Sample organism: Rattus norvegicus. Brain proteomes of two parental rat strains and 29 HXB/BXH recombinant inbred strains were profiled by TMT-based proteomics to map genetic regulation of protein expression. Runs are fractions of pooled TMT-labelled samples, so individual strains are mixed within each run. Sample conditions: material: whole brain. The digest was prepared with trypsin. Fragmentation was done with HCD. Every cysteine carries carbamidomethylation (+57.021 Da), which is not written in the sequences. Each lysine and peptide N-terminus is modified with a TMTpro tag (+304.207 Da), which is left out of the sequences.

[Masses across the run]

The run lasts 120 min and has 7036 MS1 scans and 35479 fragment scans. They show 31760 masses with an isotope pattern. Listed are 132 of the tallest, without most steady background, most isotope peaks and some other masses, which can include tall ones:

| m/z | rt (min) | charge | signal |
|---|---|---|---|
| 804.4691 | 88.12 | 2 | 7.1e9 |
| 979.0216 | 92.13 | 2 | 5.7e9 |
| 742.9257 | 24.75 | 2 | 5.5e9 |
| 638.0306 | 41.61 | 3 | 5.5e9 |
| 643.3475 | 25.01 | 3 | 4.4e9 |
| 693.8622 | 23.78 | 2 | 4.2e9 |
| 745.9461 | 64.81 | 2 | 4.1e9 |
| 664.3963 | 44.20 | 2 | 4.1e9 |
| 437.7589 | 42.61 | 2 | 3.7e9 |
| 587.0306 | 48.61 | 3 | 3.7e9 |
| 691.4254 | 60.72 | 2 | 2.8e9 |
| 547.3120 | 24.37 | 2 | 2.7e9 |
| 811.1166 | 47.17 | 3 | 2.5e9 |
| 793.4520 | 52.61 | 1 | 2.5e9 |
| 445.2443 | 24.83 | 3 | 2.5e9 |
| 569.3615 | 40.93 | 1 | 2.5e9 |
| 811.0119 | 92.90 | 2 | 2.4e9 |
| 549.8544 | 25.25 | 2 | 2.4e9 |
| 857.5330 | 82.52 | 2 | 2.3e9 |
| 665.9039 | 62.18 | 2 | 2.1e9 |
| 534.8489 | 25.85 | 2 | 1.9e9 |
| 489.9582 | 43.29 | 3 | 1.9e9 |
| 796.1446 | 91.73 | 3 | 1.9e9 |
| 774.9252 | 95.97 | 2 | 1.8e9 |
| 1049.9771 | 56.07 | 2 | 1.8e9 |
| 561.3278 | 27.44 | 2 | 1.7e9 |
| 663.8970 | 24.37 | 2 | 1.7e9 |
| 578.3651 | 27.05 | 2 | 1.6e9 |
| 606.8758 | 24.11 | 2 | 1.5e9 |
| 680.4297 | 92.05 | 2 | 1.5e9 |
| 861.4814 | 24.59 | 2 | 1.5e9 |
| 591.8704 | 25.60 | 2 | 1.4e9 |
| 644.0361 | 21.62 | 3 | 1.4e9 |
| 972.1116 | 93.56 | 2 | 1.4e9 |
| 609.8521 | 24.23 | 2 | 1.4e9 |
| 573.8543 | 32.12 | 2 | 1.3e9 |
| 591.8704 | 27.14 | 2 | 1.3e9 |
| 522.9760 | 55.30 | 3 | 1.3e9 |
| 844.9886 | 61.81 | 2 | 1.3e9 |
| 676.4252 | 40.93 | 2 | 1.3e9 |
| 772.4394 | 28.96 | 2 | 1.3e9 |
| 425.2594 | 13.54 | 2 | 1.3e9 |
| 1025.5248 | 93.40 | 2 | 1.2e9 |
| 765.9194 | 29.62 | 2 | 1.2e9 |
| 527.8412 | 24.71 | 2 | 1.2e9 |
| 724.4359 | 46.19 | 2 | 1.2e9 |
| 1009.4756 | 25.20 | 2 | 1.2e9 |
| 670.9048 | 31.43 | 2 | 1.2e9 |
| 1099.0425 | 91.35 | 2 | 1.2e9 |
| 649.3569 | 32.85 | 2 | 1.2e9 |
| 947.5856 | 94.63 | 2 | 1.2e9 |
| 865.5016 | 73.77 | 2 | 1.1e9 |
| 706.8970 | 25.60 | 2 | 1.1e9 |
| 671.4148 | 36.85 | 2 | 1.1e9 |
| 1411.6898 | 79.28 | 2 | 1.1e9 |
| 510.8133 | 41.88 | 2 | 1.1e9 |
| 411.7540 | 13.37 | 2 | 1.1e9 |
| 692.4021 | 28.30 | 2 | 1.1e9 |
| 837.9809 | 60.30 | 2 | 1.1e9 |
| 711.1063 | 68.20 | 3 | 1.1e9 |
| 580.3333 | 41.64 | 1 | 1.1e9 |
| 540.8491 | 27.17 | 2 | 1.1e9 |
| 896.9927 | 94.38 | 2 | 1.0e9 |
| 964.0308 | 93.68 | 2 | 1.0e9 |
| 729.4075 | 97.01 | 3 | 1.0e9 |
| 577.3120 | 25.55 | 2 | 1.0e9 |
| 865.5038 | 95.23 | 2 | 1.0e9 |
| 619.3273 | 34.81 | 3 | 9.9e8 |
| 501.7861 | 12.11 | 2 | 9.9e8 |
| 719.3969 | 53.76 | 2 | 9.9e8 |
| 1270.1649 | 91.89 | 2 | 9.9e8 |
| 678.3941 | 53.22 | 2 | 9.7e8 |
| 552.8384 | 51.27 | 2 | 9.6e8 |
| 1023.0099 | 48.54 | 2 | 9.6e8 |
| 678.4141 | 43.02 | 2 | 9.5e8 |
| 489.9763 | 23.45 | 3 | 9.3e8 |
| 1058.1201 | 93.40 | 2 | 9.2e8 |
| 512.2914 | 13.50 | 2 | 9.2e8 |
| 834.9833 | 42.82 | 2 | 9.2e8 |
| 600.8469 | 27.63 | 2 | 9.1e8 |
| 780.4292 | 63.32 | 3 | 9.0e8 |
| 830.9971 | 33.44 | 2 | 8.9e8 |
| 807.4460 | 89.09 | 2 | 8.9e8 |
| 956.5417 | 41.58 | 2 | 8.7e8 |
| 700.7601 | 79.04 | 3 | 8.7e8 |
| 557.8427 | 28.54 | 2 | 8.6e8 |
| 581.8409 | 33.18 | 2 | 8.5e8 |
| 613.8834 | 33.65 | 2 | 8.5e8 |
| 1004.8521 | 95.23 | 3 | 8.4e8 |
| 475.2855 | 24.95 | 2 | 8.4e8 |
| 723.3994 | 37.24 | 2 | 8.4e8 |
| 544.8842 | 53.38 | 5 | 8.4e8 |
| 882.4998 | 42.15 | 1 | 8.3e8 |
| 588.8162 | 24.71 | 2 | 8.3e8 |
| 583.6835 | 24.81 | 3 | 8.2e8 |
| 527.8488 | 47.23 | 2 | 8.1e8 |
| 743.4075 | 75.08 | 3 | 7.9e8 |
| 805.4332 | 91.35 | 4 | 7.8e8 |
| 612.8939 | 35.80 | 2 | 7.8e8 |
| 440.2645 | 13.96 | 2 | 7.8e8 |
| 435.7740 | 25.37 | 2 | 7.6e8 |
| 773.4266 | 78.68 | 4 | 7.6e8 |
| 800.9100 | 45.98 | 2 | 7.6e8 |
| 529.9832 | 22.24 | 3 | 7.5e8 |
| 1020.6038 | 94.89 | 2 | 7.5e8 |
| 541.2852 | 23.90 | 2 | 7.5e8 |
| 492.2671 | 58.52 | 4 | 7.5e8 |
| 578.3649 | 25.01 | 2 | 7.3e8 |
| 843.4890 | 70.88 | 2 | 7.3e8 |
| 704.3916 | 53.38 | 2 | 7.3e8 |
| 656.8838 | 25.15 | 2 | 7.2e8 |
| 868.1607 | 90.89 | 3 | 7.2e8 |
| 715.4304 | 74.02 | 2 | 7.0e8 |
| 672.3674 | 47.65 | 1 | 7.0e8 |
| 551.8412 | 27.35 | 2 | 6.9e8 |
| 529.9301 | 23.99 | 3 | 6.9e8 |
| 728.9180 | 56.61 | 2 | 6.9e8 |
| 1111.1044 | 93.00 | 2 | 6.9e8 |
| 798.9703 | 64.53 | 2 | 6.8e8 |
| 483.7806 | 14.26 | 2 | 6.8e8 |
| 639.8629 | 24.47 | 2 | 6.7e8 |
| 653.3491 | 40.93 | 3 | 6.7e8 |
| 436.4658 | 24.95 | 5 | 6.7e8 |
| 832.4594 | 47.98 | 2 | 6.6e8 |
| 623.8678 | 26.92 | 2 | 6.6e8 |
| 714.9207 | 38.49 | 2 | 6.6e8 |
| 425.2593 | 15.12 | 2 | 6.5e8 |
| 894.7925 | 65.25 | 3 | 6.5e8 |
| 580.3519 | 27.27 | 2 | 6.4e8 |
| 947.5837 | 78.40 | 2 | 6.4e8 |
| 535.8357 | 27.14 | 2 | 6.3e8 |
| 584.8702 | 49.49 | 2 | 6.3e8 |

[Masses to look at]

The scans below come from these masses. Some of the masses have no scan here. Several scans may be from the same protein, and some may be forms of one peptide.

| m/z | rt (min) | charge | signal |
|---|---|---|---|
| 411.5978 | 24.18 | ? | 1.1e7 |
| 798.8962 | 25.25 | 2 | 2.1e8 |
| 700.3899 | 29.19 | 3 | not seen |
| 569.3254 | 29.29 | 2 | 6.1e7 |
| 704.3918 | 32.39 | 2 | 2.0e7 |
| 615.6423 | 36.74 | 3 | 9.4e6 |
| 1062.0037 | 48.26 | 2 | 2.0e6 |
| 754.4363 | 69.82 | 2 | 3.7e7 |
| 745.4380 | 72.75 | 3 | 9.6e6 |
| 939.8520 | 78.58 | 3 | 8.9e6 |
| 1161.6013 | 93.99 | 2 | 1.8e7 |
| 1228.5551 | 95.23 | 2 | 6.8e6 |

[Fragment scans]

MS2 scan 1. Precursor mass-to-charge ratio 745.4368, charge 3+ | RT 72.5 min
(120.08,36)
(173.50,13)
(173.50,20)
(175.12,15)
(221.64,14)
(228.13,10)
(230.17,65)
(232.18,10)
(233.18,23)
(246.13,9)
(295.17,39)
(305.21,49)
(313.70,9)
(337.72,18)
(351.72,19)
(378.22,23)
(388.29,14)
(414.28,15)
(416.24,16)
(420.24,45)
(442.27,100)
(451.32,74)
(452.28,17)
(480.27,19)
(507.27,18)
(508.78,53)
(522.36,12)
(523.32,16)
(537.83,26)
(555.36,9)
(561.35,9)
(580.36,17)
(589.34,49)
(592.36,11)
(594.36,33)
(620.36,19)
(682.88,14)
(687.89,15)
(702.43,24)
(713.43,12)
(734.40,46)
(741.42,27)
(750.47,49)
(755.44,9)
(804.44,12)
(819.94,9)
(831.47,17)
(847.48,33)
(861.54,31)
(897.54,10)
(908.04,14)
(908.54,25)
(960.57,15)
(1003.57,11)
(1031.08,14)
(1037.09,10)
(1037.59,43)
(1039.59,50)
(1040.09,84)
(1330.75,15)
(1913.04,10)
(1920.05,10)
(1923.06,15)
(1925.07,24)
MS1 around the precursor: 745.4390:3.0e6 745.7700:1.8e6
Best candidate: DSINILAEGRPALEK
Probability: 99%
Peak identities: 451.32 y1; 305.21 tag ion; 734.40 b4; 420.24 b1; 847.48 b5; 861.54 y5; 537.83 y7++; 908.54 y14++ M+1; 620.36 b3; 507.27 b2; 580.36 y2; 960.57 b6; 908.04 y14++; 592.36 a3

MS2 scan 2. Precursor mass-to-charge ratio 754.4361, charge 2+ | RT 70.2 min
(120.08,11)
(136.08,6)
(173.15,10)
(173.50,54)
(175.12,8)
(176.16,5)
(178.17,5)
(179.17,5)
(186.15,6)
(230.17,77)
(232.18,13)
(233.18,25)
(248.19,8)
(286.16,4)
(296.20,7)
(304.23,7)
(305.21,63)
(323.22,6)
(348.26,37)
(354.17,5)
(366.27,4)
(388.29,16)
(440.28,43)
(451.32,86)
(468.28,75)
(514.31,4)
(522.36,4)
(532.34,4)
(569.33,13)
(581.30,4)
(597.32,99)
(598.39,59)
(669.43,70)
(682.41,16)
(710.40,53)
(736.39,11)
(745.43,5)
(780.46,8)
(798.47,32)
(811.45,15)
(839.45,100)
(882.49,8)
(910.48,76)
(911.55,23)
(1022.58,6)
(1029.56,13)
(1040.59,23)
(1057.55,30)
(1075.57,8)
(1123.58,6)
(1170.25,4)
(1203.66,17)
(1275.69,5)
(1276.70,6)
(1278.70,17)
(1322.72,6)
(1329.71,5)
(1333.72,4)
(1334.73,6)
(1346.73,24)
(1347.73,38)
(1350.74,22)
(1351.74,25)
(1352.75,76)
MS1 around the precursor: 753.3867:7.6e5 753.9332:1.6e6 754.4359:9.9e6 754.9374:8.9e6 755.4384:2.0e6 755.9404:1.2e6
Best candidate: YELEAFK
Probability: 99%
Peak identities: 839.45 b4; 597.32 b2; 451.32 y1; 910.48 b5; 468.28 b1; 669.43 y3; 305.21 tag ion; 598.39 y2; 710.40 b3; 440.28 a1; 798.47 y4; 1057.55 b6; 911.55 y5; 1040.59 y6; 682.41 a3; 811.45 a4; 569.33 a2; 1029.56 a6; 120.08 imm. F; 780.46 y4-H2O; 882.49 a5; 136.08 imm. Y; 1022.58 y6-H2O; 745.43 precursor-H2O++

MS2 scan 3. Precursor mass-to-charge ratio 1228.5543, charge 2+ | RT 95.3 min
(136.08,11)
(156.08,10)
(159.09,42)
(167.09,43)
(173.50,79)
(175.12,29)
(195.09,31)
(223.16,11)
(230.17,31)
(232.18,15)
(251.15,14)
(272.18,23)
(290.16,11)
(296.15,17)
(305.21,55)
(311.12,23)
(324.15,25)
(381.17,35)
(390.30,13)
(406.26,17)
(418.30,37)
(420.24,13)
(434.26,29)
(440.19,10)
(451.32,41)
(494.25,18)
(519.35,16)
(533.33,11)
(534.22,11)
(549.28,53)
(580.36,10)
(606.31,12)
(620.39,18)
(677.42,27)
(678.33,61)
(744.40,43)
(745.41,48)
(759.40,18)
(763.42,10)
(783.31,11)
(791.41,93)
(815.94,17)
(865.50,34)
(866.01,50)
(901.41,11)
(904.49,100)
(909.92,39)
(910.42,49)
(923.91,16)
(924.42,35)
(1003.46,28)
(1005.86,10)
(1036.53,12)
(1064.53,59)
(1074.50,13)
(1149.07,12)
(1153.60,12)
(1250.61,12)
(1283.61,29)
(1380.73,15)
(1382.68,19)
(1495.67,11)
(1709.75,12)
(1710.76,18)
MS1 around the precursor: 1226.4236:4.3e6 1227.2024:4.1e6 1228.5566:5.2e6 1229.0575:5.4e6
Best candidate: EDELLCWEDSAGHWLYE
Probability: 99%
Peak identities: 904.49 b5; 791.41 b4; 678.33 b3; 1064.53 b6; 305.21 tag ion; 549.28 b2; 159.09 imm. W; 381.17 internal-GHW; 434.26 b1; 311.12 y2; 1710.76 b12 M+1; 494.25 internal-GHWL; 406.26 a1; 923.91 b13++; 1250.61 b7; 1036.53 a6; 1709.75 b12; 136.08 imm. Y; 763.42 a4

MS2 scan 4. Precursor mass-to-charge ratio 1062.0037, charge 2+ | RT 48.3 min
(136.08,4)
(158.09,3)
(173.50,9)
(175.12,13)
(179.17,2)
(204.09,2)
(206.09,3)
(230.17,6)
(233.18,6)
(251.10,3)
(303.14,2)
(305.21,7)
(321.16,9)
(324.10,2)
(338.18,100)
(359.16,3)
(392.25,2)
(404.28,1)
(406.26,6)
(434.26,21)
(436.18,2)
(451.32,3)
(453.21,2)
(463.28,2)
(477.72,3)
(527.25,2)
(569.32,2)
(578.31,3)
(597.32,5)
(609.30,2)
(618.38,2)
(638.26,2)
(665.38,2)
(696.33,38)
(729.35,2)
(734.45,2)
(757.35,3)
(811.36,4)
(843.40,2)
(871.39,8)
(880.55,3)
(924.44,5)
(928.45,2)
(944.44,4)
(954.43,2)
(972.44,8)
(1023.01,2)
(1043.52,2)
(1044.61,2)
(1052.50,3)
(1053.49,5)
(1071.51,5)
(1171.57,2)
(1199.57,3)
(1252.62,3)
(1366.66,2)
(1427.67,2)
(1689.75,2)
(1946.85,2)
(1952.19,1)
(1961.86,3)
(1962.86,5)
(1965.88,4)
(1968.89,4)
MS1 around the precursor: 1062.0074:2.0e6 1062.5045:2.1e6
Best candidate: EYCNTVQLDSGVDYR
Probability: 99%
Peak identities: 338.18 y2; 696.33 y6; 434.26 b1; 175.12 y1; 321.16 y2-NH3; 972.44 b5; 871.39 b4; 305.21 tag ion; 406.26 a1; 1071.51 b6; 597.32 b2; 1053.49 precursor-NH3++; 924.44 y8; 136.08 imm. Y; 944.44 a5; 811.36 y7; 1252.62 y11; 1199.57 b7; 1052.50 y9; 757.35 b3; 158.09 y1-NH3; 359.16 internal-DSGV; 453.21 y3; 569.32 a2; 1689.75 y14; 1427.67 b9; 1366.66 y12; 436.18 y3-NH3; 609.30 y5; 843.40 a4; 954.43 b5-H2O; 324.10 internal-YC; 1043.52 a6; 729.35 a3; 1171.57 a7

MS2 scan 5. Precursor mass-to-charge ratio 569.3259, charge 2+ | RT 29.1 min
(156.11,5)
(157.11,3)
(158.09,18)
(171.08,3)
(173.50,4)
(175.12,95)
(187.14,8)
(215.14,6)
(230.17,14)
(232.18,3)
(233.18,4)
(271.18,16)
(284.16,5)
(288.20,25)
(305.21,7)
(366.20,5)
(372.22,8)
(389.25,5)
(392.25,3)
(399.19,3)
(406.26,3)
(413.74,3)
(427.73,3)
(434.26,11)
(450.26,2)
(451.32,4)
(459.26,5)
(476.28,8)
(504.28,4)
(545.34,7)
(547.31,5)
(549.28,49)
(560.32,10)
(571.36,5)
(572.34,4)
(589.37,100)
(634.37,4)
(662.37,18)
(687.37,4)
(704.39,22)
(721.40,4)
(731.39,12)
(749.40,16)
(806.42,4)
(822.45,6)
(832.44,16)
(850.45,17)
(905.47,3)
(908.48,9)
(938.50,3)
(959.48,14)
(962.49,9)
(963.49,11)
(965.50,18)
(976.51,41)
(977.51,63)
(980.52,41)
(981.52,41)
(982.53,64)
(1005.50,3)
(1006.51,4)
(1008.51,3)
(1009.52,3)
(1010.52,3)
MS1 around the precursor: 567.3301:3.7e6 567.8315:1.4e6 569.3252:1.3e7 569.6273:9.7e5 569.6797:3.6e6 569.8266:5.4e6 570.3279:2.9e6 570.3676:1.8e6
Best candidate: EDLSTLR
Probability: 95%
Peak identities: 589.37 y5; 175.12 y1; 549.28 b2; 288.20 y2; 704.39 y6; 158.09 y1-NH3; 662.37 b3; 850.45 b5; 271.18 y2-NH3; 749.40 b4; 832.44 b5-H2O; 731.39 b4-H2O; 434.26 b1; 560.32 precursor-H2O++; 187.14 internal-TL-CO; 476.28 y4; 372.22 y3-NH3; 305.21 tag ion; 215.14 internal-TL; 822.45 a5; 571.36 y5-H2O; 389.25 y3; 459.26 y4-NH3; 721.40 a4; 687.37 y6-NH3; 634.37 a3; 572.34 y5-NH3; 157.11 y1-H2O; 406.26 a1

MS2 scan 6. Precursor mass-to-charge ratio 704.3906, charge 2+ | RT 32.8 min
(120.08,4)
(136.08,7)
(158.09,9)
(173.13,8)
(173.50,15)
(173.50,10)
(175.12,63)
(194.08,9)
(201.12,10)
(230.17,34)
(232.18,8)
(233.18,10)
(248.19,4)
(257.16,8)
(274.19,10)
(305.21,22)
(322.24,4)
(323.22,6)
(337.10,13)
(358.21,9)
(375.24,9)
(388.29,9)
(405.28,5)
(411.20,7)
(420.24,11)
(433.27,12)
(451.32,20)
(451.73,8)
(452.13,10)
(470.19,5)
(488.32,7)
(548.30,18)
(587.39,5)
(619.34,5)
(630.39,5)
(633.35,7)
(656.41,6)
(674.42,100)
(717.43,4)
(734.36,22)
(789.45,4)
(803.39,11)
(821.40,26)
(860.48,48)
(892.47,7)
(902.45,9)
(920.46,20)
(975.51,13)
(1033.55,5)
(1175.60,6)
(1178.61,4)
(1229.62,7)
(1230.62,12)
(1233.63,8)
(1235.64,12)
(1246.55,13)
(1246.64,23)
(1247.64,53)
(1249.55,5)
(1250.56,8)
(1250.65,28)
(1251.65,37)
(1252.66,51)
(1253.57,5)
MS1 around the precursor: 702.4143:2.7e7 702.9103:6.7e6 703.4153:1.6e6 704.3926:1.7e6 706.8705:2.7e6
Best candidate: QDADSVITVR
Probability: 99%
Peak identities: 674.42 y6; 175.12 y1; 860.48 y8; 821.40 b5; 305.21 tag ion; 734.36 b4; 920.46 b6; 548.30 b2; 975.51 y9; 433.27 b1; 803.39 b5-H2O; 274.19 y2; 201.12 internal-TV; 158.09 y1-NH3; 902.45 b6-H2O; 358.21 y3-NH3; 375.24 y3; 173.13 internal-TV-CO; 257.16 y2-NH3; 488.32 y4; 892.47 a6; 656.41 y6-H2O; 1033.55 b7; 619.34 b3; 587.39 y5; 405.28 a1; 789.45 y7

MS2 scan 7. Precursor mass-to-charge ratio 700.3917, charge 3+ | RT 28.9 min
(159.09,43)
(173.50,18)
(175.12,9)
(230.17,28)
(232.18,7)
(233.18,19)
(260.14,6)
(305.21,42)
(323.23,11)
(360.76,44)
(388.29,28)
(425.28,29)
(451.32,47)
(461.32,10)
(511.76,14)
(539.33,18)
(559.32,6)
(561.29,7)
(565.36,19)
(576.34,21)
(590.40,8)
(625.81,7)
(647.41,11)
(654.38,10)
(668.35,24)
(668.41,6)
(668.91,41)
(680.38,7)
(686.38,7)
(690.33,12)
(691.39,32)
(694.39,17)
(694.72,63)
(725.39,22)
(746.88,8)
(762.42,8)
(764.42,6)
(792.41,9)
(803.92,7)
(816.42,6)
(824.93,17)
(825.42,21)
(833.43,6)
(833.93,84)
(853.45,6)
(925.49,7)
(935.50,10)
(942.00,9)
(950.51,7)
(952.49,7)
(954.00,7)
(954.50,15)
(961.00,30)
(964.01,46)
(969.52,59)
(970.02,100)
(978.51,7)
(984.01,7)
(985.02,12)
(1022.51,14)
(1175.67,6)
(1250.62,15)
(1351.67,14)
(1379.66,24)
Best candidate: RDSETEVEELRK
Probability: 99%
Peak identities: 694.72 precursor-NH3+++; 451.32 y1; 360.76 y3++; 305.21 tag ion; 425.28 y4++; 1379.66 b9; 825.42 b11++ M+1; 576.34 b2; 539.33 y6++; 694.39 precursor-H2O+++; 824.93 b11++; 1250.62 b8; 1022.51 b6; 1351.67 a9; 511.76 b6++; 690.33 b9++; 461.32 b1; 654.38 y8++; 792.41 b4; 590.40 y2-NH3; 762.42 y10++; 746.88 b10++; 625.81 b8++; 561.29 b7++; 764.42 a4; 816.42 b11-NH3++; 559.32 b2-NH3

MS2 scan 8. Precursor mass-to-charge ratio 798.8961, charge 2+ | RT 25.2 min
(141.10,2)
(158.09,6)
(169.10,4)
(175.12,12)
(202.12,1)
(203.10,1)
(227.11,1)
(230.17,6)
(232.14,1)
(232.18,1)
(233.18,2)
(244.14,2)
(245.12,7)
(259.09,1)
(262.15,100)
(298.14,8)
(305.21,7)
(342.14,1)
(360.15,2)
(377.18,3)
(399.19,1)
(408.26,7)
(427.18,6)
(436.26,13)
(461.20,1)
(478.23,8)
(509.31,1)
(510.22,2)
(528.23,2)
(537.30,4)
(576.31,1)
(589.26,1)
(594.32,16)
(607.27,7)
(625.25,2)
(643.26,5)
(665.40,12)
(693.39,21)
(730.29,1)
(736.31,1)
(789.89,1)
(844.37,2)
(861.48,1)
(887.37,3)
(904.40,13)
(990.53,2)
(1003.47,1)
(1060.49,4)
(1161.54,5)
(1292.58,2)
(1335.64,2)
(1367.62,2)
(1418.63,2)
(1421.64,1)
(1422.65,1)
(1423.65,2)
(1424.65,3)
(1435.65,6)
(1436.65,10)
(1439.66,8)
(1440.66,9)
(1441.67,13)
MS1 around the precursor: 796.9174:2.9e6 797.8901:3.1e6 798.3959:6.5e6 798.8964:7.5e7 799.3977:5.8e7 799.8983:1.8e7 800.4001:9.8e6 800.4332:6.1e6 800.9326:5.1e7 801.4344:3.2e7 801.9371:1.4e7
Best candidate: MTGVPAEETDSR
Probability: 99%
Peak identities: 262.15 y2; 693.39 b4; 594.32 b3; 436.26 b1; 904.40 y8; 665.40 a4; 175.12 y1; 478.23 y4; 298.14 internal-PAE; 607.27 y5; 245.12 y2-NH3; 305.21 tag ion; 408.26 a1; 158.09 y1-NH3; 427.18 internal-PAEE; 1161.54 y11; 643.26 internal-PAEETD; 537.30 b2; 1060.49 y10; 169.10 internal-PA; 887.37 y8-NH3; 377.18 y3; 244.14 y2-H2O; 360.15 y3-NH3; 141.10 internal-PA-CO; 528.23 internal-PAEET; 1335.64 b10; 990.53 b7; 861.48 b6; 259.09 internal-EE; 1003.47 y9; 461.20 y4-NH3; 736.31 y6; 576.31 b3-H2O; 509.31 a2; 589.26 y5-H2O; 789.89 precursor-H2O++

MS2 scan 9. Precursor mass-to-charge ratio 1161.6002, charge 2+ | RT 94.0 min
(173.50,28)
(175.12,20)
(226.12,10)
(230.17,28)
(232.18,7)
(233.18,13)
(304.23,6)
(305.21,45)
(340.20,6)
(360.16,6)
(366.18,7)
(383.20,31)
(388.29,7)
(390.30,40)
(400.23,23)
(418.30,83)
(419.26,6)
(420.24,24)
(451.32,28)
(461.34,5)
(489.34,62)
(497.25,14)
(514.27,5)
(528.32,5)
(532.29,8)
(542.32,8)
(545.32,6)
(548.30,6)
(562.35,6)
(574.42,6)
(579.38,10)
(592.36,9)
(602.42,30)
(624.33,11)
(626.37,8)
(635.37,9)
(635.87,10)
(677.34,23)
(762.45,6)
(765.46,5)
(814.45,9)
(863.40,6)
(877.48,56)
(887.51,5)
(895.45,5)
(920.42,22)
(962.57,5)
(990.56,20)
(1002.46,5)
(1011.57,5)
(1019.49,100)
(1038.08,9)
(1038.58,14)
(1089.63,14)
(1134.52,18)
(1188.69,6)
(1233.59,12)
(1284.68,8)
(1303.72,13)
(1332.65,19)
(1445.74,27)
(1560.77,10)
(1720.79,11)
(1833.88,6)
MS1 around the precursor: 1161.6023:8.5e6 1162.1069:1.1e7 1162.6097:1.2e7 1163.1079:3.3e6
Best candidate: LALCDIVVDVGGEYNPQR
Probability: 90%
Peak identities: 1019.49 y9; 418.30 b1; 489.34 b2; 877.48 b5; 305.21 tag ion; 390.30 a1; 383.20 y3-NH3; 602.42 b3; 1445.74 y13; 400.23 y3; 677.34 y5; 920.42 y8; 990.56 b6; 175.12 y1; 1332.65 y12; 1134.52 y10; 497.25 y4-NH3; 1089.63 b7; 1303.72 b9; 1233.59 y11; 1720.79 y15; 226.12 internal-PQ; 1560.77 y14; 1188.69 b8; 762.45 b4; 863.40 y7; 1833.88 y16; 574.42 a3; 514.27 y4; 962.57 a6; 1002.46 y9-NH3; 461.34 a2

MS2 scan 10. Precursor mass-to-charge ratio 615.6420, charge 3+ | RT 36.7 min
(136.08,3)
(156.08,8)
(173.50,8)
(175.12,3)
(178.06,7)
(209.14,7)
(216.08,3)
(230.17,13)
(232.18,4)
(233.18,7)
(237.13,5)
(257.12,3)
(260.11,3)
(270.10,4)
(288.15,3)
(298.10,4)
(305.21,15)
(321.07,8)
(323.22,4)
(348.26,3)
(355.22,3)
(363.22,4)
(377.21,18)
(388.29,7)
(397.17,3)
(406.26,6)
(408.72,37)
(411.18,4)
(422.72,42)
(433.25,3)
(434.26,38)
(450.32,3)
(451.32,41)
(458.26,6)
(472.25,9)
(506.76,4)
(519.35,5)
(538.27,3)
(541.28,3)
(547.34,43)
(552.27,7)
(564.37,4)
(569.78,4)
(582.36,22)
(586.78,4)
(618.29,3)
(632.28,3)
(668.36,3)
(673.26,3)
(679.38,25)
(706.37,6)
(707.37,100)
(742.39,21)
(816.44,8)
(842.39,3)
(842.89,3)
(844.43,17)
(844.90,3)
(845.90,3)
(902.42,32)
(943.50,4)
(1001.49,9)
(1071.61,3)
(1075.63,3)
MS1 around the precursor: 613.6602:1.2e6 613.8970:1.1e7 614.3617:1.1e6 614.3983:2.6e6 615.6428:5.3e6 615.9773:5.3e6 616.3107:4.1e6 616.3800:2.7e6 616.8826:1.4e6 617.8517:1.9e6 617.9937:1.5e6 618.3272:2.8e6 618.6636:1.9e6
Best candidate: ELCHVCCMK
Probability: 99%
Peak identities: 707.37 b3; 547.34 b2; 422.72 b4++; 451.32 y1; 434.26 b1; 902.42 y4; 679.38 a3; 582.36 y2; 742.39 y3; 844.43 b4; 305.21 tag ion; 1001.49 y5; 472.25 b5++; 816.44 a4; 321.07 internal-CC; 209.14 internal-HV-CO; 552.27 b6++; 406.26 a1; 237.13 internal-HV; 519.35 a2; 298.10 internal-CH; 270.10 internal-CH-CO; 569.78 y6++; 411.18 internal-LCH; 943.50 b5; 397.17 internal-CHV; 260.11 internal-VC; 632.28 b7++

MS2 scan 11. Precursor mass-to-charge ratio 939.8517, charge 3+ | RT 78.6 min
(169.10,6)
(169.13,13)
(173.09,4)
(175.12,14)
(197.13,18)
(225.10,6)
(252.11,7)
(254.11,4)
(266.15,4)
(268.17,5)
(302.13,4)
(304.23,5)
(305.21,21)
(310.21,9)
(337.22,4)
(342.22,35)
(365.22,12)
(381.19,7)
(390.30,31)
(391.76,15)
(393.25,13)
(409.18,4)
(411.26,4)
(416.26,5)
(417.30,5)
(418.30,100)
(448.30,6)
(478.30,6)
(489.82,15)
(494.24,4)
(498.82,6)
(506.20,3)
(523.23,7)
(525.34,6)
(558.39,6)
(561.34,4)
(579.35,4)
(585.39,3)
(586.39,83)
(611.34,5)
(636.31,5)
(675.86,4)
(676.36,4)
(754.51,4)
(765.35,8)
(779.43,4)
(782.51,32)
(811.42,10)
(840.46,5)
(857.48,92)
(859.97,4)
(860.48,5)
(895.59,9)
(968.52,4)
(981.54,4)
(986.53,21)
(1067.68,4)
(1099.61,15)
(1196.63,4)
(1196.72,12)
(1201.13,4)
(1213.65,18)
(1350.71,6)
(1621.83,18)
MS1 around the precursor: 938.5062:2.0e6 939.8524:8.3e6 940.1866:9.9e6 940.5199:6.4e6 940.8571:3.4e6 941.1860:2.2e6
Best candidate: LPAPVLTAEPSSHNLEPGSTVQLR
Probability: 99%
Peak identities: 418.30 b1; 857.48 y8; 586.39 b3; 782.51 b5; 390.30 a1; 305.21 tag ion; 986.53 y9; 1621.83 y15; 1213.65 y11; 197.13 internal-PV; 1099.61 y10; 175.12 y1; 169.13 internal-PV-CO; 1196.72 b9; 365.22 internal-PAPV; 811.42 y15++; 310.21 internal-PVL; 895.59 b6; 523.23 internal-PSSHN; 252.11 internal-HN; 225.10 internal-SH; 169.10 internal-PA; 558.39 a3; 1350.71 y12; 478.30 internal-PAPVL; 268.17 internal-APV; 840.46 y8-NH3; 416.26 y3; 860.48 b14++ M+1; 611.34 internal-PVLTAE; 636.31 internal-PSSHNL; 409.18 internal-PSSH; 968.52 y9-H2O; 676.36 y12++ M+1; 675.86 y12++; 266.15 internal-PAP; 859.97 b14++; 173.09 internal-TA; 302.13 internal-TAE; 494.24 internal-HNLE; 411.26 internal-PVLT; 579.35 internal-PAPVLT; 1067.68 b8; 1196.63 y11-NH3; 754.51 a5

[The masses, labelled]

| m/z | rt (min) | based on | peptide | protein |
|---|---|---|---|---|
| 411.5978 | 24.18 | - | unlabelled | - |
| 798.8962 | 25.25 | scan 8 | MTGVPAEETDSR | Oxr1 |
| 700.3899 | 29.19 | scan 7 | RDSETEVEELRK | Oxr1 |
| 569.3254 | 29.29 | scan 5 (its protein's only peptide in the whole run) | EDLSTLR | Myo7b (rests on one peptide) |
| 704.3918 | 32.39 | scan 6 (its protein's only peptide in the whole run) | QDADSVITVR | Acbd3 (rests on one peptide) |
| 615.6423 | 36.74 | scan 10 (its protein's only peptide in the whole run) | ELCHVCCMK | Adam10 (rests on one peptide) |
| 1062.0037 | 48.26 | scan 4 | EYCNTVQLDSGVDYR | Afg1l |
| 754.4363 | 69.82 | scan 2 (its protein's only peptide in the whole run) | YELEAFK | Cdc37 (rests on one peptide) |
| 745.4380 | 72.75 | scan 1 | DSINILAEGRPALEK | Pfas |
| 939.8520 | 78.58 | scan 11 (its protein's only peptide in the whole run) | LPAPVLTAEPSSHNLEPGSTVQLR | A1bg (rests on one peptide) |
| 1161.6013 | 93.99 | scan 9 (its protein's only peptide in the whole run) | LALCDIVVDVGGEYNPQR | Myg1 (rests on one peptide) |
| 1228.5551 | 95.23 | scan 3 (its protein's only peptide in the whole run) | EDELLCWEDSAGHWLYE | Nme3 (rests on one peptide) |

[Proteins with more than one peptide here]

- Scans 7 and 8: 2 peptides of Oxidation resistance protein 1 (Oxr1, Q4V8B0). These scans cover residues 297-308 and 486-497 of its 839 residues.